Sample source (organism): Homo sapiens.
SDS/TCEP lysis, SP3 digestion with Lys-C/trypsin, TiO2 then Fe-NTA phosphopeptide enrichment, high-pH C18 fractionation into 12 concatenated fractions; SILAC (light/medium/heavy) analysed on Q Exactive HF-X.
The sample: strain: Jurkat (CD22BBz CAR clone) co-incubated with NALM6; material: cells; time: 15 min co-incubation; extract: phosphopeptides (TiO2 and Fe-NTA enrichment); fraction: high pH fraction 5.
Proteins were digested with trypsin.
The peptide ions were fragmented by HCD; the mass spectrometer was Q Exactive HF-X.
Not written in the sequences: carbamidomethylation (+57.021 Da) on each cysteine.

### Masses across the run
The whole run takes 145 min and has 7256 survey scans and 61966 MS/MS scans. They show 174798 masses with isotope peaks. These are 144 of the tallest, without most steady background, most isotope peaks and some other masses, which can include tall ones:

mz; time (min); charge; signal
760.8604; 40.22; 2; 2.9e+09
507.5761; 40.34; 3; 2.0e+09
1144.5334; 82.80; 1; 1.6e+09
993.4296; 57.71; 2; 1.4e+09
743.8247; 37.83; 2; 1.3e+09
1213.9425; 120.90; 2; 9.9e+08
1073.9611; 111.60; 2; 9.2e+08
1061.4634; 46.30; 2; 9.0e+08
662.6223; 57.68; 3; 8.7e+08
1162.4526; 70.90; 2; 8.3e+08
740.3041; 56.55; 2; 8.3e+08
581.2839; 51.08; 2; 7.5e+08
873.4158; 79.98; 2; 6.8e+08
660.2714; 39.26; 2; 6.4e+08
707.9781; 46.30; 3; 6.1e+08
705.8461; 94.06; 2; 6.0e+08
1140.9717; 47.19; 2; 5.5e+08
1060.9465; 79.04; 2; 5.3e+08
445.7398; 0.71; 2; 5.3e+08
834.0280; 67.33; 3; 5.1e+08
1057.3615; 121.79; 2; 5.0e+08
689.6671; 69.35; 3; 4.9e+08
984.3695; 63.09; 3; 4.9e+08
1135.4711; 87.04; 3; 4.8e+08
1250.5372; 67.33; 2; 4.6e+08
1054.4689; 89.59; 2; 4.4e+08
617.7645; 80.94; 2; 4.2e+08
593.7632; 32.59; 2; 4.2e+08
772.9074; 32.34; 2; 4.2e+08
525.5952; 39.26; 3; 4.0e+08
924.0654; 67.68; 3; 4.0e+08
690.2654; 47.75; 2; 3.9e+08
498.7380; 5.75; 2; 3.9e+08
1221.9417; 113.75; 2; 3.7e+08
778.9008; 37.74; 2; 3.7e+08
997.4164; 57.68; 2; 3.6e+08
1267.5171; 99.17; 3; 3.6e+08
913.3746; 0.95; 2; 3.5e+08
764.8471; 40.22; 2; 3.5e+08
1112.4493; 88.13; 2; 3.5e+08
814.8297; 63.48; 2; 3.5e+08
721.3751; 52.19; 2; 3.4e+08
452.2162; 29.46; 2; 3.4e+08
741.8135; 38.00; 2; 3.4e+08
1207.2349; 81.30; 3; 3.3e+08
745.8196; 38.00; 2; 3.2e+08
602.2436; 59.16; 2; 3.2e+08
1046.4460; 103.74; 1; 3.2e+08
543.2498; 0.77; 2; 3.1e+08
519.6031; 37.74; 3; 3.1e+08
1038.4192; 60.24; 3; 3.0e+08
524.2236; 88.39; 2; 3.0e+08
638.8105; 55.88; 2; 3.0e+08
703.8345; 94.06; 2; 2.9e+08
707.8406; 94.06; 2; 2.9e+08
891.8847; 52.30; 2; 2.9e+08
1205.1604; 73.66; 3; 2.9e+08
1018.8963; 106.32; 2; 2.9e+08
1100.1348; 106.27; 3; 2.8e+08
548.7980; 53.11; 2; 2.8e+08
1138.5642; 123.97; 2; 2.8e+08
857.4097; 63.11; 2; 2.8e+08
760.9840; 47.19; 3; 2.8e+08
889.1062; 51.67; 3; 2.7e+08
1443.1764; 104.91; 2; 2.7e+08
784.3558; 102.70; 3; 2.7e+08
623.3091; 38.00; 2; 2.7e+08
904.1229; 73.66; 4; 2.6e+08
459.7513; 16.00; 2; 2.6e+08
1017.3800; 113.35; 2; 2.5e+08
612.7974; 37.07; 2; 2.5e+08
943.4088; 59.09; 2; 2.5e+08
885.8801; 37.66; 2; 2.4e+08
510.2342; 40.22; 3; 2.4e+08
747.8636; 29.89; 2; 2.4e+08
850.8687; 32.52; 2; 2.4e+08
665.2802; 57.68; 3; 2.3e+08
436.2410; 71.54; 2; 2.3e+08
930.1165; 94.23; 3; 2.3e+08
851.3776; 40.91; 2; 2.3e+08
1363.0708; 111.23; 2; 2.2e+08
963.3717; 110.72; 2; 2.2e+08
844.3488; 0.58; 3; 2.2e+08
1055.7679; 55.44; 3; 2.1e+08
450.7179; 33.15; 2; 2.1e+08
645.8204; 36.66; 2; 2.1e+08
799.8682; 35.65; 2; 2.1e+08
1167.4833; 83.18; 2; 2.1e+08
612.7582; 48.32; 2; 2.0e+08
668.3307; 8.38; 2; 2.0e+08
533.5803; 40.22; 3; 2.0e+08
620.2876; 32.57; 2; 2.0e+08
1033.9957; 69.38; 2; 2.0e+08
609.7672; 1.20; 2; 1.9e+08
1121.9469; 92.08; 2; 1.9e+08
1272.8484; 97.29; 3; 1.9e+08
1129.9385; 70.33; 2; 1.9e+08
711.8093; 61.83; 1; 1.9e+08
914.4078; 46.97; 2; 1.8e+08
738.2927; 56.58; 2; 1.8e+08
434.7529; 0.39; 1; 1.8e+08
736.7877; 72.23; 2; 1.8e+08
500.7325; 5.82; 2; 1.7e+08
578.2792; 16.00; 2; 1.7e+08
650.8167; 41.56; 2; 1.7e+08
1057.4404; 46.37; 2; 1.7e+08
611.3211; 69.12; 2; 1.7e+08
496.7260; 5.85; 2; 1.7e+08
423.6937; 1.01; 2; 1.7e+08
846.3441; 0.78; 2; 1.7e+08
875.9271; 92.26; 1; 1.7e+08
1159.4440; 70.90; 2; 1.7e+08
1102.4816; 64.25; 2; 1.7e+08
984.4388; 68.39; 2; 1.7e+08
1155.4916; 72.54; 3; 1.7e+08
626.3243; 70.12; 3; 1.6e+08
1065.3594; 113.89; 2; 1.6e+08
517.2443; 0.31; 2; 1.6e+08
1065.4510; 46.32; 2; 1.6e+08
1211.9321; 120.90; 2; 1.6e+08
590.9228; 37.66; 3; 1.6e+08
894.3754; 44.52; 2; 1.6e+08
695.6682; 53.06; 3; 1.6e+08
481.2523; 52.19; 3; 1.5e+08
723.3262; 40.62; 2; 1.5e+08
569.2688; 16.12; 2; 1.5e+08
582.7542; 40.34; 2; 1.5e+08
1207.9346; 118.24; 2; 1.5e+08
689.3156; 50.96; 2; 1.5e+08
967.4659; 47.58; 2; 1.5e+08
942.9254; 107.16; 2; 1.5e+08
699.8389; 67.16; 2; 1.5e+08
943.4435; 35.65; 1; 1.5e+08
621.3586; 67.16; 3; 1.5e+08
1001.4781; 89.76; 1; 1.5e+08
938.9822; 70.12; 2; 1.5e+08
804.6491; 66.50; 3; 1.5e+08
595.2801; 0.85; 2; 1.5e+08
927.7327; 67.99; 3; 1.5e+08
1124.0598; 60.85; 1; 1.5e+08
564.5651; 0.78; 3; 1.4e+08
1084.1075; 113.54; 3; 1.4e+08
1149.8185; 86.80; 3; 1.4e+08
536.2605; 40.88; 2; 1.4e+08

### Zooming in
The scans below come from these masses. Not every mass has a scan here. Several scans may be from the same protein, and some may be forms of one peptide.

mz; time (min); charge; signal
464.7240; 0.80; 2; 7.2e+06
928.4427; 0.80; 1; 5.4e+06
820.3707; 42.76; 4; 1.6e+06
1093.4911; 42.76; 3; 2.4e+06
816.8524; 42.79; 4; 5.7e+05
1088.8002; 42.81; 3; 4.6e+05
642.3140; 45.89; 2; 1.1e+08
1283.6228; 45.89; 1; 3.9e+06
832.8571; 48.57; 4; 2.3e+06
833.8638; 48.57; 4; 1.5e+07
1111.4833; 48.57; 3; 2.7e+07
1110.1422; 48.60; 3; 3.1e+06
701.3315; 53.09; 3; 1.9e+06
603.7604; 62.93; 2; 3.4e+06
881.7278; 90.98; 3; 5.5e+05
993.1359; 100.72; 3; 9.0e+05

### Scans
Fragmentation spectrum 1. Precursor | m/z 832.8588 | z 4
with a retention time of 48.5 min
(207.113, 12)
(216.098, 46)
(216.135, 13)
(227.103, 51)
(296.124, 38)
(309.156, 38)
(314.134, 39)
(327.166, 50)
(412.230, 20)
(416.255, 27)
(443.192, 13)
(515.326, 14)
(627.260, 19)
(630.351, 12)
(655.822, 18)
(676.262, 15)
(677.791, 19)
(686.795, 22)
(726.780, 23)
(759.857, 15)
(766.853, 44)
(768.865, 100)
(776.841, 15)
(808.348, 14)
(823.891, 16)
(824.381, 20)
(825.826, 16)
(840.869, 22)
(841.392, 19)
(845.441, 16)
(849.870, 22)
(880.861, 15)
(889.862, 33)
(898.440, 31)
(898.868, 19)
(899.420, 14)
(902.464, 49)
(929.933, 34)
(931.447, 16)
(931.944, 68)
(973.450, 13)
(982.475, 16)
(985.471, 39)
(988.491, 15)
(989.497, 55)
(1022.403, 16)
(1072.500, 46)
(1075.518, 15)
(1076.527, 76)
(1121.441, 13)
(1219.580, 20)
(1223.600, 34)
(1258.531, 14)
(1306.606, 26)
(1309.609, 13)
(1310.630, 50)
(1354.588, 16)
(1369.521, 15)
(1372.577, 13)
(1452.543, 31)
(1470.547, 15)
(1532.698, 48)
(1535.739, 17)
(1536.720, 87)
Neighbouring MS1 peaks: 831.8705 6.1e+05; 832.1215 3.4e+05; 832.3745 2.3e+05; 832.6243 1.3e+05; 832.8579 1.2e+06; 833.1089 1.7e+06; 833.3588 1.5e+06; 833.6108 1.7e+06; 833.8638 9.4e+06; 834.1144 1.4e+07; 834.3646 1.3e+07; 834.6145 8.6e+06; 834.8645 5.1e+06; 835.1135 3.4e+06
Proposed sequence: TNSDS(ph)ALHQSTM(ox)TPTQPESFSSGSQDVHQK [unlikely]; alternatively TNS(ph)DSALHQSTM(ox)TPTQPESFSSGSQDVHQK [unlikely]; alternatively TNSDSALHQS(ph)TM(ox)TPTQPESFSSGSQDVHQK [unlikely]; alternatively TNSDSALHQSTM(ox)T(ph)PTQPESFSSGSQDVHQK [unlikely]
The fragments leave the site open.
Protein: CREB-regulated transcription coactivator 1 (CRTC1, Q6UUV9), if the peptide is right
Peak assignments (first sequence): 412.230 [y3 +HQK], 898.440 [y8], 985.471 [y9 +S], 1072.500 [y10 +S], 1219.580 [y11 +F], 1306.606 [y12 +S], 1532.698 [y14 +PE], 766.853 [y14++], 929.933 [y17++ +PTQ], 216.098 [b2 +TN], 1121.441 [b10], 1369.521 [b12 +TM(ox)], 1470.547 [b13 +T], 898.868 [b16++ +PTQ], 824.381 [y7-NH3], 676.262 [b12-H2O++], 1372.577 [b13-H3PO4], 1452.543 [b13-H2O], 686.795 [b13-H3PO4++], 726.780 [b13-H2O++], 825.826 [b15-H2O++], 849.870 [b16-H3PO4++], 889.862 [b16-H2O++], 296.124 [int(PES-H2O)], 309.156 [int(PTQ-H2O)], 314.134 [int(PES)], 327.166 [int(PTQ)]

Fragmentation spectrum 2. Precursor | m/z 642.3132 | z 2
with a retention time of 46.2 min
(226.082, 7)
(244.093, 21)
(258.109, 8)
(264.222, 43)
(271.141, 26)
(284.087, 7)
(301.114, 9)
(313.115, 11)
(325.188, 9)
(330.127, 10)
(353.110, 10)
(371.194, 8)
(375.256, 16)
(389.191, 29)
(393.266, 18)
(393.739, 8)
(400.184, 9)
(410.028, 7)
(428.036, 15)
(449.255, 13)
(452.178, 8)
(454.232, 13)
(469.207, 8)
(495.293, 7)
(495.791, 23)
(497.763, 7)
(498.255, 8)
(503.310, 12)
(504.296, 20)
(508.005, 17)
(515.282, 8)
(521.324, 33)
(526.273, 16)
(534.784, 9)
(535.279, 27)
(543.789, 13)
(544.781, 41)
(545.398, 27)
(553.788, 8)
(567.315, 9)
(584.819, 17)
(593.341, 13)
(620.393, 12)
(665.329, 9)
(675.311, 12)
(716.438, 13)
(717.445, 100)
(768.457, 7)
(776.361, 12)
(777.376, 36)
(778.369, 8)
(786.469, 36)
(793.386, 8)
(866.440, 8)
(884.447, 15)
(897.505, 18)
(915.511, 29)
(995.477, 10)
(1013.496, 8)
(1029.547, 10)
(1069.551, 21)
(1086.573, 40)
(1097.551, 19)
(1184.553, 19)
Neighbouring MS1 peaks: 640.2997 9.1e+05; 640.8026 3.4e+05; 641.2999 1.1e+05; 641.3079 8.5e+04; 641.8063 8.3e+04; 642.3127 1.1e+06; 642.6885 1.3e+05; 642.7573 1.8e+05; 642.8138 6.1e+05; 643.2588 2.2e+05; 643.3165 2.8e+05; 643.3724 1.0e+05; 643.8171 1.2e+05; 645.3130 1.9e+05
Proposed sequence: VGNES(ph)PVQELK(+4) [confident]
Protein: WD repeat-containing protein 44 (WDR44, Q5JSH3)
Peak assignments: 264.222 [y2 +LK(+4)], 393.266 [y3 +E], 521.324 [y4 +Q], 620.393 [y5 +V], 717.445 [y6 +P], 884.447 [y7 +S(ph)], 1013.496 [y8 +E], 1184.553 [y10 +GN], 271.141 [b3 +VGN], 400.184 [b4 +E], 375.256 [y3-H2O], 503.310 [y4-H2O], 504.296 [y4-NH3], 786.469 [y7-H3PO4], 866.440 [y7-H2O], 393.739 [y7-H3PO4++], 915.511 [y8-H3PO4], 995.477 [y8-H2O], 1029.547 [y9-H3PO4], 515.282 [y9-H3PO4++], 1086.573 [y10-H3PO4], 543.789 [y10-H3PO4++], 469.207 [b5-H3PO4], 665.329 [b7-H3PO4], 793.386 [b8-H3PO4], 226.082 [int(NE-H2O)], 244.093 [int(NE)], 258.109 [int(QE)], 301.114 [int(GNE)], 325.188 [int(PVQ)], 371.194 [int(QEL)], 454.232 [int(PVQE)], 567.315 [int(PVQEL)]

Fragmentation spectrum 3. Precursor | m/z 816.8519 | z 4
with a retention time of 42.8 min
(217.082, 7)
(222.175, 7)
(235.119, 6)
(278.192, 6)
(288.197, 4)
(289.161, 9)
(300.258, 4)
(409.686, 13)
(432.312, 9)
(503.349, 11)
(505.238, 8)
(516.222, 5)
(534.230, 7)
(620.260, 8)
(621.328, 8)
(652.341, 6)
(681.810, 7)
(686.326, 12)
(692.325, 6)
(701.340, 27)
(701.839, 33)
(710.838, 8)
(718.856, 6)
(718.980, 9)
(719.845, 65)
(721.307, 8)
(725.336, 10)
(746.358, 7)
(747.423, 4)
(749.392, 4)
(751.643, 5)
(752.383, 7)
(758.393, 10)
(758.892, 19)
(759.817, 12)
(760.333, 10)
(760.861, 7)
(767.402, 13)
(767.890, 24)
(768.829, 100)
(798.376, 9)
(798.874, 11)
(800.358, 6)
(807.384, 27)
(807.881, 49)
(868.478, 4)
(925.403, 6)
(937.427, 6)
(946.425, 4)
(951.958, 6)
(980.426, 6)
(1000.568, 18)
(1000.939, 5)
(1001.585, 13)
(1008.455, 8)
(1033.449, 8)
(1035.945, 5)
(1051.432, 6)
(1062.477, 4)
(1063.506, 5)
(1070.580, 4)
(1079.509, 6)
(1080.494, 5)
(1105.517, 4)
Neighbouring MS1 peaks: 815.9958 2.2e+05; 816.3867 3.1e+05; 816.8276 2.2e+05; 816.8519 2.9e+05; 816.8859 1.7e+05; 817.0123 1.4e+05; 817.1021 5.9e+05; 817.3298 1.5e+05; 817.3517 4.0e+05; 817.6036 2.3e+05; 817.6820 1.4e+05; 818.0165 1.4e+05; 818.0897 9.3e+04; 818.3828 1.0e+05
Proposed sequence: TKEYVSNDAAQS(ph)DDEEKLQSQPTDTDGGR [probable]; alternatively TKEYVSNDAAQSDDEEKLQS(ph)QPTDTDGGR [unlikely]
The fragments leave the site open.
Protein: WD repeat-containing protein 44 (WDR44, Q5JSH3)
Peak assignments (first sequence): 289.161 [y3 +GGR], 505.238 [y5 +TD], 620.260 [y6 +D], 721.307 [y7 +T], 409.686 [y8++ +P], 946.425 [y9 +Q], 1033.449 [y10 +S], 701.839 [y13++ +KLQ], 621.328 [b5], 937.427 [b8 +SND], 1008.455 [b9 +A], 1079.509 [b10 +A], 800.358 [y8-H2O], 980.426 [y18-H3PO4++], 1062.477 [b10-NH3]

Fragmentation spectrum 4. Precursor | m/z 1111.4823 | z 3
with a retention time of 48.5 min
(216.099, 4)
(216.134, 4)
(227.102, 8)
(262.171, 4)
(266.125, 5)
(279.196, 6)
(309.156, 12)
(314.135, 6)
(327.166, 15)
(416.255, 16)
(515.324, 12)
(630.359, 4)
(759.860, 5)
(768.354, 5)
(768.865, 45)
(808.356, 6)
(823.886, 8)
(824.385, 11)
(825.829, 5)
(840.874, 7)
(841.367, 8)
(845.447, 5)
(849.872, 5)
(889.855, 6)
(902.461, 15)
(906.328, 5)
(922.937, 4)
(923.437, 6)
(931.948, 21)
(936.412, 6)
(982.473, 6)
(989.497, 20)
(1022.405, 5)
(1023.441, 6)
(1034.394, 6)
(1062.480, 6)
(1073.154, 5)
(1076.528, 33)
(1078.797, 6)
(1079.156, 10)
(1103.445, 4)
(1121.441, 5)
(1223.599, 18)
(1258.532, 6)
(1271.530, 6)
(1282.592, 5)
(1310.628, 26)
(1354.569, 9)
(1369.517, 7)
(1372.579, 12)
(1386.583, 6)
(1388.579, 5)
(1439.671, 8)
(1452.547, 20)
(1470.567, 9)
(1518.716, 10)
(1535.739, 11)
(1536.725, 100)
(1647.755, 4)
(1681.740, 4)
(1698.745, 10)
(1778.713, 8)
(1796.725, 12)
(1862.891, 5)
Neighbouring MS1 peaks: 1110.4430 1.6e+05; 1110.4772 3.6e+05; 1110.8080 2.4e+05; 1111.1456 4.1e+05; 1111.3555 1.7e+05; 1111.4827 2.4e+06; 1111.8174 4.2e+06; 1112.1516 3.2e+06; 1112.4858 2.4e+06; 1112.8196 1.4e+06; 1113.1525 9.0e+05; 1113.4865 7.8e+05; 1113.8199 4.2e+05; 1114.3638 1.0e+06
Proposed sequence: TNSDS(ph)ALHQSTM(ox)TPTQPESFSSGSQDVHQK(+4) [possible]; alternatively TNS(ph)DSALHQSTM(ox)TPTQPESFSSGSQDVHQK(+4) [possible]
The fragments leave the site open.
Protein: CREB-regulated transcription coactivator 1 (CRTC1, Q6UUV9)
Peak assignments (first sequence): 279.196 [y2 +QK(+4)], 416.255 [y3 +H], 515.324 [y4 +V], 630.359 [y5 +D], 845.447 [y7 +SQ], 902.461 [y8 +G], 989.497 [y9 +S], 1076.528 [y10 +S], 1223.599 [y11 +F], 1310.628 [y12 +S], 1439.671 [y13 +E], 1536.725 [y14 +P], 768.865 [y14++], 1862.891 [y17 +PTQ], 931.948 [y17++], 982.473 [y18++ +T], 1282.592 [y23++], 216.099 [b2 +TN], 906.328 [b8], 1034.394 [b9 +Q], 1121.441 [b10 +S], 1369.517 [b12 +TM(ox)], 1470.567 [b13 +T], 1796.725 [b16 +PTQ], 262.171 [y2-NH3], 1518.716 [y14-H2O], 759.860 [y14-H2O++], 1647.755 [y15-NH3], 823.886 [y15-H2O++], 824.385 [y15-NH3++], 922.937 [y17-H2O++], 923.437 [y17-NH3++], 808.356 [b8-H3PO4], 936.412 [b9-H3PO4], 1023.441 [b10-H3PO4], 1271.530 [b12-H3PO4], 1372.579 [b13-H3PO4], 1452.547 [b13-H2O], 825.829 [b15-H2O++], 1698.745 [b16-H3PO4], 1778.713 [b16-H2O], 849.872 [b16-H3PO4++], 889.855 [b16-H2O++], 227.102 [int(PE)], 266.125 [int(HQ)], 309.156 [int(PTQ-H2O)], 314.135 [int(PES)], 327.166 [int(PTQ)]

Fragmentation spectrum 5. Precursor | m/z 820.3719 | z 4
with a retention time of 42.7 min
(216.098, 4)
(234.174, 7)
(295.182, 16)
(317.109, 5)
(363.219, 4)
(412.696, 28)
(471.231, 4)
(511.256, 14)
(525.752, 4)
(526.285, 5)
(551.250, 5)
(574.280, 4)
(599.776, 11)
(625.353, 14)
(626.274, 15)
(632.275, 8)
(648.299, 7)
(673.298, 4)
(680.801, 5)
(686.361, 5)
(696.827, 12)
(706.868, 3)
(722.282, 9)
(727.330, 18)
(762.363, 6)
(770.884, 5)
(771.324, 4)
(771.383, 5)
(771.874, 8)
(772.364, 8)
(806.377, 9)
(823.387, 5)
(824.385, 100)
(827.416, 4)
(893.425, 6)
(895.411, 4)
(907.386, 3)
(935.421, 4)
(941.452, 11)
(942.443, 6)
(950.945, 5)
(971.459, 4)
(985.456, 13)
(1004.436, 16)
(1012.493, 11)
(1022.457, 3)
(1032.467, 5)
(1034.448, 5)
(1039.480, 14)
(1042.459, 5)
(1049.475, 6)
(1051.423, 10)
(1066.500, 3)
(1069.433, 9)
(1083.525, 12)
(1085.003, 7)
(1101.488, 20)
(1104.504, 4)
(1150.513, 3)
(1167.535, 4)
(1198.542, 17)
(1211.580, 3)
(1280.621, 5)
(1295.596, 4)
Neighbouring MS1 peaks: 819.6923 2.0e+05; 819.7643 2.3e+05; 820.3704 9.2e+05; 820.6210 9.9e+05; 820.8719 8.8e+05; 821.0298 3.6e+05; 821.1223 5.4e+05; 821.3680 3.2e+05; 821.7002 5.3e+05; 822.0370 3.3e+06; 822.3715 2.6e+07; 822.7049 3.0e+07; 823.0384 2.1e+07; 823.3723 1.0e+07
Proposed sequence: TK(+4)EYVSNDAAQS(ph)DDEEK(+4)LQSQPTDTDGGR(+6) [confident]
Protein: WD repeat-containing protein 44 (WDR44, Q5JSH3)
Peak assignments: 295.182 [y3 +GGR(+6)], 511.256 [y5 +TD], 626.274 [y6 +D], 727.330 [y7 +T], 824.385 [y8 +P], 412.696 [y8++], 1039.480 [y10 +SQ], 1167.535 [y11 +Q], 1280.621 [y12 +L], 706.868 [y13++ +K(+4)], 771.383 [y14++ +E], 893.425 [y16++ +DE], 950.945 [y17++ +D], 1034.448 [y18++ +S(ph)], 234.174 [b2 +TK(+4)], 363.219 [b3 +E], 526.285 [b4 +Y], 625.353 [b5 +V], 941.452 [b8 +SND], 471.231 [b8++], 1012.493 [b9 +A], 1083.525 [b10 +A], 1211.580 [b11 +Q], 806.377 [y8-H2O], 935.421 [y9-NH3], 1022.457 [y10-NH3], 1150.513 [y11-NH3], 827.416 [y15-NH3++], 942.443 [y17-NH3++], 985.456 [y18-H3PO4++], 1049.475 [y19-H3PO4++], 1085.003 [y20-H3PO4++], 1066.500 [b10-NH3], 680.801 [b12-H2O++], 216.098 [int(QS)], 317.109 [int(SND)]

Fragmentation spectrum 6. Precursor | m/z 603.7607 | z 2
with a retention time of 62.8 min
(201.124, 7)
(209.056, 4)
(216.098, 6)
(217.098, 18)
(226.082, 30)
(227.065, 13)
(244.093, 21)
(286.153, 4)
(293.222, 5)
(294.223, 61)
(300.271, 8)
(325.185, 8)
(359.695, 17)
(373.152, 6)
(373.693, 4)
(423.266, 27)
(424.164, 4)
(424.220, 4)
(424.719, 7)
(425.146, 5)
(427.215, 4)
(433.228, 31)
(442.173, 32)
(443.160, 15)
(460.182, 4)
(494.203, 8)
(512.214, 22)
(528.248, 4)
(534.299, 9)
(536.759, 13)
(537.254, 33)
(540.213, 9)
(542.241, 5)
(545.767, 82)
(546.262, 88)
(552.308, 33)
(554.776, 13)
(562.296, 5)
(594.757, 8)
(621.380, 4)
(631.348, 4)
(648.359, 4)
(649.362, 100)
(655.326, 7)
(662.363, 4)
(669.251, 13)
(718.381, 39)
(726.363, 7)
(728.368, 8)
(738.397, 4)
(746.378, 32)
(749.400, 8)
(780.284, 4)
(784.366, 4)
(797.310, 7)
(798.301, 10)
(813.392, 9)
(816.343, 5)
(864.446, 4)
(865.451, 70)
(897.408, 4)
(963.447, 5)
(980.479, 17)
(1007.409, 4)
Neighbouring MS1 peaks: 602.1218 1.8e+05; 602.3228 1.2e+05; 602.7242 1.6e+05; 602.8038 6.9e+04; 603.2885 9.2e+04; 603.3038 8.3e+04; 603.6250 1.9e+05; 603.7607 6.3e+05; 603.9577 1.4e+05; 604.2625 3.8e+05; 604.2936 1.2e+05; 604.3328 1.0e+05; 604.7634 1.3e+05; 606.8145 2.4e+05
Proposed sequence: QDFS(ph)PEELR(+6) [confident]
Protein: NEDD4-binding protein 3 (N4BP3, O15049)
Peak assignments: 294.223 [y2 +LR(+6)], 423.266 [y3 +E], 552.308 [y4 +E], 649.362 [y5 +P], 325.185 [y5++], 244.093 [b2 +QD], 534.299 [y4-H2O], 631.348 [y5-H2O], 718.381 [y6-H3PO4], 359.695 [y6-H3PO4++], 865.451 [y7-H3PO4], 433.228 [y7-H3PO4++], 980.479 [y8-H3PO4], 226.082 [b2-H2O], 227.065 [b2-NH3], 373.152 [b3-H2O], 460.182 [b4-H3PO4], 216.098 [a2], 554.776 [precursor-H3PO4++], 594.757 [precursor-H2O++]

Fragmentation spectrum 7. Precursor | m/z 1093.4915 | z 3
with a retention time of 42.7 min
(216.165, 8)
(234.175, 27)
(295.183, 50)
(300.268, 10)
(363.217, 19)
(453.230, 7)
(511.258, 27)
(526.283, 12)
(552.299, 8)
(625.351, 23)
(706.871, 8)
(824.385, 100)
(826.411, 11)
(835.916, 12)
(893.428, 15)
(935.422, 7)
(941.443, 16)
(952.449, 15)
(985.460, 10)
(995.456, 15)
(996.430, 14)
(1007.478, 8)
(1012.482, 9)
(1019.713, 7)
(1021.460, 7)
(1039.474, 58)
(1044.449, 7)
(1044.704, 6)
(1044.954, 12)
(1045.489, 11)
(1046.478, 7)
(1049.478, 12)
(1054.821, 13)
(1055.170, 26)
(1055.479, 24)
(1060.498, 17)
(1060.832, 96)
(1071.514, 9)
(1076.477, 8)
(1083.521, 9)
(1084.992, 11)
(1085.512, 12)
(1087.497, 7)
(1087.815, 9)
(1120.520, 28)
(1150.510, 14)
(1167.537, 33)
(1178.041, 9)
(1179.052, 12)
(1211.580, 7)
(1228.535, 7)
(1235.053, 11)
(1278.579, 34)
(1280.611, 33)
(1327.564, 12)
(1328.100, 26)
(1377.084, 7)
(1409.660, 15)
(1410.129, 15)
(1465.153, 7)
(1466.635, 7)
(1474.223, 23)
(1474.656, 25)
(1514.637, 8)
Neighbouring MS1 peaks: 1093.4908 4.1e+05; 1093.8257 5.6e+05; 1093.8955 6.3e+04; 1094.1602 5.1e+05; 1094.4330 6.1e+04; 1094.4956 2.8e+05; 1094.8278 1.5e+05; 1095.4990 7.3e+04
Same neutral mass as scan 5, at another charge and at about the same time. Shared peaks include scan 5's y3, y5, y8, y10, y11, y12, y13++ and y16++.
Proposed sequence: TK(+4)EYVSNDAAQS(ph)DDEEK(+4)LQSQPTDTDGGR(+6) [confident]
Protein: WD repeat-containing protein 44 (WDR44, Q5JSH3)
Peak assignments: 295.183 [y3 +GGR(+6)], 511.258 [y5 +TD], 824.385 [y8 +PTD], 952.449 [y9 +Q], 1039.474 [y10 +S], 1167.537 [y11 +Q], 1280.611 [y12 +L], 706.871 [y13++ +K(+4)], 835.916 [y15++ +EE], 893.428 [y16++ +D], 1327.564 [y24++], 1377.084 [y25++ +V], 234.175 [b2 +TK(+4)], 363.217 [b3 +E], 526.283 [b4 +Y], 625.351 [b5 +V], 826.411 [b7 +SN], 941.443 [b8 +D], 1012.482 [b9 +A], 1083.521 [b10 +A], 1211.580 [b11 +Q], 935.422 [y9-NH3], 1021.460 [y10-H2O], 1150.510 [y11-NH3], 985.460 [y18-H3PO4++], 1049.478 [y19-H3PO4++], 1084.992 [y20-H3PO4++], 1120.520 [y21-H3PO4++], 1178.041 [y22-H3PO4++], 1235.053 [y23-H3PO4++], 1278.579 [y24-H3PO4++], 1328.100 [y25-H3PO4++], 1409.660 [y26-H3PO4++], 1514.637 [y27-NH3++], 216.165 [b2-H2O], 995.456 [b9-NH3], 1007.478 [b18-H3PO4++], 1071.514 [b19-H3PO4++], 1179.052 [b21-H3PO4++], 1060.832 [precursor-H3PO4+++], 1087.497 [precursor-H2O+++], 1087.815 [precursor-NH3+++]

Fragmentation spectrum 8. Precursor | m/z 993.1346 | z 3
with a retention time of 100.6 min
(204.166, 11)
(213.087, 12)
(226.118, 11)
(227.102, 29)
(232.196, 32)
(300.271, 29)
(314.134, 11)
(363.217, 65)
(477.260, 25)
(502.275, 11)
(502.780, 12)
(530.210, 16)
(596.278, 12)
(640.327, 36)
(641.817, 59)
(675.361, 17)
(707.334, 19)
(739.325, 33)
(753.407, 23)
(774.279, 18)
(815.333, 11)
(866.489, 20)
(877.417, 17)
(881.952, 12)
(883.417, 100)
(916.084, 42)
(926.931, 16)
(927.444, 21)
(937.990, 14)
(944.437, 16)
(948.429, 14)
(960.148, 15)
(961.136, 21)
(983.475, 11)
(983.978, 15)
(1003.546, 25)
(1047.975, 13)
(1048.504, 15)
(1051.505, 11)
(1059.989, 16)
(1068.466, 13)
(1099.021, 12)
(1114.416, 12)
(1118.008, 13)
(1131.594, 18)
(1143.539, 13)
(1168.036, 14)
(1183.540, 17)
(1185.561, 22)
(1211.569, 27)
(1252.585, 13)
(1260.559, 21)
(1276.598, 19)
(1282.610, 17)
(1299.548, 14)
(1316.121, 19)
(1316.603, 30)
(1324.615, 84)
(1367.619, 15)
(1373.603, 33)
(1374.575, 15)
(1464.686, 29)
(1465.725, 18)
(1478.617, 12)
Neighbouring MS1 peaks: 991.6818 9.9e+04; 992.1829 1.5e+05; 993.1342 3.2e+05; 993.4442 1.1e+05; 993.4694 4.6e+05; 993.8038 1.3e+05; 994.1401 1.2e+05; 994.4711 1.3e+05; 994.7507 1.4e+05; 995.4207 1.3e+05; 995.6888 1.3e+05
Proposed sequence: VK(+4)PESTDEDLES(ph)VDAFQHLIYNPDK(+4) [likely]; alternatively VK(+4)PES(ph)TDEDLESVDAFQHLIYNPDK(+4) [unlikely]; alternatively VK(+4)PEST(ph)DEDLESVDAFQHLIYNPDK(+4) [unlikely]
The fragments leave the site open.
Protein: Zinc finger protein 644 (ZNF644, Q9H582)
Peak assignments (first sequence): 363.217 [y3 +PDK(+4)], 477.260 [y4 +N], 640.327 [y5 +Y], 753.407 [y6 +I], 866.489 [y7 +L], 1003.546 [y8 +H], 502.275 [y8++], 675.361 [y11++ +AFQ], 1260.559 [y21++], 1373.603 [y23++ +PE], 232.196 [b2 +VK(+4)], 937.990 [y16-H3PO4++], 1211.569 [y21-H3PO4++], 1324.615 [y23-H3PO4++], 1316.603 [b12-H3PO4], 314.134 [int(PES)], 530.210 [int(PESTD)], 502.780 [y8++ iso1]

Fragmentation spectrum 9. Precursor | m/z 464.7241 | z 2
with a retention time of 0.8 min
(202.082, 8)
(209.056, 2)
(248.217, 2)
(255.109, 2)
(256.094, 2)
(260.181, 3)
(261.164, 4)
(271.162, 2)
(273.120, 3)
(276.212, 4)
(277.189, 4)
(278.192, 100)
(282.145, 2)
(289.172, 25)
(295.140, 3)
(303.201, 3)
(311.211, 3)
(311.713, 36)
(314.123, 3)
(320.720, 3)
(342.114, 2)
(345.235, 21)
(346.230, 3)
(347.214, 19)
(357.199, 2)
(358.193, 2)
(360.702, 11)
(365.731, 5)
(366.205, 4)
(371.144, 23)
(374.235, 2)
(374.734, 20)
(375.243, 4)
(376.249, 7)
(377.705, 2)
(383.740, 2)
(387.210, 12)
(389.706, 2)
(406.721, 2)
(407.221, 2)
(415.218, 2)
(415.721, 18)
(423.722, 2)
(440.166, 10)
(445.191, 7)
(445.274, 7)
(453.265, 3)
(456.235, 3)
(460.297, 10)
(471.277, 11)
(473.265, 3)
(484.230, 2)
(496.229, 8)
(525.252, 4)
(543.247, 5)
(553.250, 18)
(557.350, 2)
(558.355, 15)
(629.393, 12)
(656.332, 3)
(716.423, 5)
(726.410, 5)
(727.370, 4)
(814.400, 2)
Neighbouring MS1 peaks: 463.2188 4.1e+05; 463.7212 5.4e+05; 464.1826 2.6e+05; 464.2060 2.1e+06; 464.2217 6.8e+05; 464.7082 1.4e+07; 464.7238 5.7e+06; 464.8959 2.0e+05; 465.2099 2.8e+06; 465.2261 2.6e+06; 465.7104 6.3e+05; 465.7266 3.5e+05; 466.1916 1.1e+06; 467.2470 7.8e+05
Proposed sequence: NSAIS(ph)PQK(+4) [probable]
Protein: Zinc finger protein 644 (ZNF644, Q9H582)
Peak assignments: 376.249 [y3 +PQK(+4)], 543.247 [y4 +S(ph)], 656.332 [y5 +I], 727.370 [y6 +A], 814.400 [y7 +S], 202.082 [b2 +NS], 273.120 [b3 +A], 445.274 [y4-H3PO4], 558.355 [y5-H3PO4], 629.393 [y6-H3PO4], 716.423 [y7-H3PO4], 255.109 [b3-H2O], 256.094 [b3-NH3]

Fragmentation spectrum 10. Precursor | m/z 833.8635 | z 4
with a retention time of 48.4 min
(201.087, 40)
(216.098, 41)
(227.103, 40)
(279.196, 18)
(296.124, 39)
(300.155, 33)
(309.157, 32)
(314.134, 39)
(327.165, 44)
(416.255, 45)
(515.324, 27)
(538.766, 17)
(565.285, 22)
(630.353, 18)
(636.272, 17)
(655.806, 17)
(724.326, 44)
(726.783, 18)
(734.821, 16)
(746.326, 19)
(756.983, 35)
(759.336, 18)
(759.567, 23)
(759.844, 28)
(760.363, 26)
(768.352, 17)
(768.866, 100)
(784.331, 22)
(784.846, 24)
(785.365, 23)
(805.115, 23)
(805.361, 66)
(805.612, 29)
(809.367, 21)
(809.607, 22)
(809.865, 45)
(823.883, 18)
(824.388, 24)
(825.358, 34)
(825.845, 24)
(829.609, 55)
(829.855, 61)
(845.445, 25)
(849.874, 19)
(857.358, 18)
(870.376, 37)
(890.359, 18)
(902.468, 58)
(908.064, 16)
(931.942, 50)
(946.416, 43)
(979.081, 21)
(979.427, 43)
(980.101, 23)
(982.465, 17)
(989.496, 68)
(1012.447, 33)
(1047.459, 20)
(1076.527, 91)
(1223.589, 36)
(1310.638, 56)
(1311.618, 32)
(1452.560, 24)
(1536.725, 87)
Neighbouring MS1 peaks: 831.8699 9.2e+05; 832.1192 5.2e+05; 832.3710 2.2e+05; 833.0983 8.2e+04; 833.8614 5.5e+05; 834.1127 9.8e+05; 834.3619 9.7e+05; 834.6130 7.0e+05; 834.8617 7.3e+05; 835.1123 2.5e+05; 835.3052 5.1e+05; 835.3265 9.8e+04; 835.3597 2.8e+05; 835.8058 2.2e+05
Proposed sequence: TNSDS(ph)ALHQSTM(ox)TPTQPESFSSGSQDVHQK(+4) [unlikely]; alternatively TNS(ph)DSALHQSTM(ox)TPTQPESFSSGSQDVHQK(+4) [unlikely]; alternatively TNSDSALHQS(ph)TM(ox)TPTQPESFSSGSQDVHQK(+4) [unlikely]; alternatively TNSDSALHQST(ph)M(ox)TPTQPESFSSGSQDVHQK(+4) [unlikely]
The fragments leave the site open.
Protein: CREB-regulated transcription coactivator 1 (CRTC1, Q6UUV9)
Peak assignments (first sequence): 279.196 [y2 +QK(+4)], 416.255 [y3 +H], 515.324 [y4 +V], 630.353 [y5 +D], 845.445 [y7 +SQ], 902.468 [y8 +G], 989.496 [y9 +S], 1076.527 [y10 +S], 538.766 [y10++], 1223.589 [y11 +F], 1310.638 [y12 +S], 1536.725 [y14 +PE], 768.866 [y14++], 931.942 [y17++ +PTQ], 982.465 [y18++ +T], 216.098 [b2 +TN], 823.883 [y15-H2O++], 824.388 [y15-NH3++], 636.272 [b12-H3PO4++], 1452.560 [b13-H2O], 726.783 [b13-H2O++], 849.874 [b16-H3PO4++], 890.359 [b16-NH3++], 809.367 [precursor-H3PO4++++], 829.609 [precursor-NH3++++], 227.103 [int(PE)], 296.124 [int(PES-H2O)], 300.155 [int(TPT)], 309.157 [int(PTQ-H2O)], 314.134 [int(PES)], 327.165 [int(PTQ)], 829.855 [precursor-NH3++++ iso1]

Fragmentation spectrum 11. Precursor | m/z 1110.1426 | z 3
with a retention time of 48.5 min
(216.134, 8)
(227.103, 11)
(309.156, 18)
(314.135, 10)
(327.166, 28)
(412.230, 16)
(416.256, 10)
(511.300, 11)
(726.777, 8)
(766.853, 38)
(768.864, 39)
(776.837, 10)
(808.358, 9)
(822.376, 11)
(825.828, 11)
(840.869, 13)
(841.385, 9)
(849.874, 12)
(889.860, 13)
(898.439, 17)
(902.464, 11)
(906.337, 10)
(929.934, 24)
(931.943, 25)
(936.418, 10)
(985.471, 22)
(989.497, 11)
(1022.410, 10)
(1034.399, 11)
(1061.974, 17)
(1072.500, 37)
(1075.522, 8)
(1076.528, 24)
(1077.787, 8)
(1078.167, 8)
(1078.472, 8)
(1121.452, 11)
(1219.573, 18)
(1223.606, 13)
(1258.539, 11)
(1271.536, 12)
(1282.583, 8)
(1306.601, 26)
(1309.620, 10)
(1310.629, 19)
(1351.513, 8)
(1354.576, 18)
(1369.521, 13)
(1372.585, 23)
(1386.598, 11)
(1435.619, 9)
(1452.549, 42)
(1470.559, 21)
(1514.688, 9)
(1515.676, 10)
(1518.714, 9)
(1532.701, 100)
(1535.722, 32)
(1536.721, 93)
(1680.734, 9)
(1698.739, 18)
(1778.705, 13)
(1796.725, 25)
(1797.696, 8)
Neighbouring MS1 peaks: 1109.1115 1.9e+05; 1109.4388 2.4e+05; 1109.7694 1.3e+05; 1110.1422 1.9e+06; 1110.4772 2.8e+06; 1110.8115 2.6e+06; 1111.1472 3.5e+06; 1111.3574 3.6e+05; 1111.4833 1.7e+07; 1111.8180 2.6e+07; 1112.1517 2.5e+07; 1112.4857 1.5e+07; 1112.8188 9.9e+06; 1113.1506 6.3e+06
Proposed sequence: T(ph)NSDSALHQSTM(ox)TPTQPESFSSGSQDVHQK [likely]; alternatively TNSDS(ph)ALHQSTM(ox)TPTQPESFSSGSQDVHQK [unlikely]; alternatively TNS(ph)DSALHQSTM(ox)TPTQPESFSSGSQDVHQK [unlikely]
The fragments leave the site open.
Protein: CREB-regulated transcription coactivator 1 (CRTC1, Q6UUV9)
Peak assignments (first sequence): 412.230 [y3 +HQK], 511.300 [y4 +V], 898.439 [y8], 985.471 [y9 +S], 1072.500 [y10 +S], 1219.573 [y11 +F], 1306.601 [y12 +S], 1532.701 [y14 +PE], 766.853 [y14++], 929.934 [y17++ +PTQ], 906.337 [b8], 1034.399 [b9 +Q], 1369.521 [b12 +STM(ox)], 1470.559 [b13 +T], 1796.725 [b16 +PTQ], 1514.688 [y14-H2O], 1515.676 [y14-NH3], 822.376 [y15-NH3++], 808.358 [b8-H3PO4], 936.418 [b9-H3PO4], 1271.536 [b12-H3PO4], 1351.513 [b12-H2O], 1372.585 [b13-H3PO4], 1452.549 [b13-H2O], 726.777 [b13-H2O++], 825.828 [b15-H2O++], 1698.739 [b16-H3PO4], 1778.705 [b16-H2O], 849.874 [b16-H3PO4++], 889.860 [b16-H2O++], 227.103 [int(PE)], 309.156 [int(PTQ-H2O)], 314.135 [int(PES)], 327.166 [int(PTQ)]

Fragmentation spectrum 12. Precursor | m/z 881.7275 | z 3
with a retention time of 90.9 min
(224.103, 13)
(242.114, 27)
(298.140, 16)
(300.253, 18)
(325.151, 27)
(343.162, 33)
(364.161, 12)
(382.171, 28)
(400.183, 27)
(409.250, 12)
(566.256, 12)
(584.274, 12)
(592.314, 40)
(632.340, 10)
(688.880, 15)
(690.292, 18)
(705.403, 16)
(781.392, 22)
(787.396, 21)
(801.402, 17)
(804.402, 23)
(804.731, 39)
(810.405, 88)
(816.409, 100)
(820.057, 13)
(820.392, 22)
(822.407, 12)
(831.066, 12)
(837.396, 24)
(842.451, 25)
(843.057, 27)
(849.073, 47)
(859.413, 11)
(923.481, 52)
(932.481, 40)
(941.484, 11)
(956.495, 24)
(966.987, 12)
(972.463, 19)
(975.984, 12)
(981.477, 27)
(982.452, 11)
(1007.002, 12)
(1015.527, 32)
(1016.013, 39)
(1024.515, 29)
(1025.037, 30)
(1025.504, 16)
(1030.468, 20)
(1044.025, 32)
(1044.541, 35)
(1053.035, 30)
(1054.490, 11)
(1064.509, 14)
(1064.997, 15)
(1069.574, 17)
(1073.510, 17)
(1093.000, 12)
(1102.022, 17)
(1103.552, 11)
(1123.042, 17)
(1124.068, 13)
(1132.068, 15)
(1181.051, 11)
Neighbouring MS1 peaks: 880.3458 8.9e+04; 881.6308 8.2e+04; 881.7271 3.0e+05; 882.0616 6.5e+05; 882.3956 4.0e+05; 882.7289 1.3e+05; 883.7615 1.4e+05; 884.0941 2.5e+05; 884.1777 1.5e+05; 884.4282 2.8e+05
Proposed sequence: SPGTGPSPFSSS(ph)LGHLNHLGGS(ph)LDR(+6) [unlikely]; alternatively SPGTGPSPFSS(ph)SLGHLNHLGGS(ph)LDR(+6) [unlikely]; alternatively SPGTGPSPFS(ph)SSLGHLNHLGGS(ph)LDR(+6) [unlikely]
The fragments leave the site open.
Protein: NEDD4-binding protein 3 (N4BP3, O15049)
Peak assignments (first sequence): 409.250 [y3 +LDR(+6)], 690.292 [y6 +GGS(ph)], 1030.468 [y18++], 242.114 [b3 +SPG], 343.162 [b4 +T], 400.183 [b5 +G], 584.274 [b7 +PS], 592.314 [y6-H3PO4], 705.403 [y7-H3PO4], 842.451 [y8-H3PO4], 956.495 [y9-H3PO4], 632.340 [y12-H3PO4++], 688.880 [y13-H3PO4++], 859.413 [y16-H3PO4++], 981.477 [y18-H3PO4++], 1073.510 [y20-H3PO4++], 1102.022 [y21-H3PO4++], 1181.051 [y23-H3PO4++], 224.103 [b3-H2O], 325.151 [b4-H2O], 382.171 [b5-H2O], 566.256 [b7-H2O], 849.073 [precursor-H3PO4+++]

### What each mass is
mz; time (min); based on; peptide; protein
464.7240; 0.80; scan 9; NSAIS(ph)PQK(+4); ZNF644
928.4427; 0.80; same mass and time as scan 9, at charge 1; NSAIS(ph)PQK(+4); ZNF644
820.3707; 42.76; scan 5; TK(+4)EYVSNDAAQS(ph)DDEEK(+4)LQSQPTDTDGGR(+6); WDR44
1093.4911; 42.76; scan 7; TK(+4)EYVSNDAAQS(ph)DDEEK(+4)LQSQPTDTDGGR(+6); WDR44
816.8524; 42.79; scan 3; TKEYVSNDAAQS(ph)DDEEKLQSQPTDTDGGR (site uncertain); WDR44
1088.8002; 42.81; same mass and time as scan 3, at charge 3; TKEYVSNDAAQS(ph)DDEEKLQSQPTDTDGGR (site uncertain); WDR44
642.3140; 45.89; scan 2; VGNES(ph)PVQELK(+4); WDR44
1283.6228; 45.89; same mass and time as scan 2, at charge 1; VGNES(ph)PVQELK(+4); WDR44
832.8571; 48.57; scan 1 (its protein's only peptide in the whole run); TNSDS(ph)ALHQSTM(ox)TPTQPESFSSGSQDVHQK (only a guess); CRTC1, if the peptide is right (rests on one peptide)
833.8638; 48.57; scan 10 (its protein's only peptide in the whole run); TNSDS(ph)ALHQSTM(ox)TPTQPESFSSGSQDVHQK(+4) (site uncertain); CRTC1 (rests on one peptide)
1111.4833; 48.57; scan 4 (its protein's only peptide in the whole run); TNSDS(ph)ALHQSTM(ox)TPTQPESFSSGSQDVHQK(+4) (site uncertain); CRTC1 (rests on one peptide)
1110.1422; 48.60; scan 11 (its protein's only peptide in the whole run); T(ph)NSDSALHQSTM(ox)TPTQPESFSSGSQDVHQK (site uncertain); CRTC1 (rests on one peptide)
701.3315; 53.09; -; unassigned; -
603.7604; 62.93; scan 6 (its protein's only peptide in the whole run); QDFS(ph)PEELR(+6); N4BP3 (rests on one peptide)
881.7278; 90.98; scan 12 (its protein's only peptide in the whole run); SPGTGPSPFSSS(ph)LGHLNHLGGS(ph)LDR(+6) (site uncertain); N4BP3 (rests on one peptide)
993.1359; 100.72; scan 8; VK(+4)PESTDEDLES(ph)VDAFQHLIYNPDK(+4) (site uncertain); ZNF644

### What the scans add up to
- Scans 2, 3, 5 and 7: 2 peptides of WD repeat-containing protein 44 (WDR44, Q5JSH3). These scans cover residues 46-56 and 392-420 of its 913 residues.
- Scans 6 and 12: 2 peptides of NEDD4-binding protein 3 (N4BP3, O15049). These scans cover residues 22-30 and 200-224 of its 544 residues.
- Scans 8 and 9: 2 peptides of Zinc finger protein 644 (ZNF644, Q9H582). These scans cover residues 345-369 and 1185-1192 of its 1327 residues.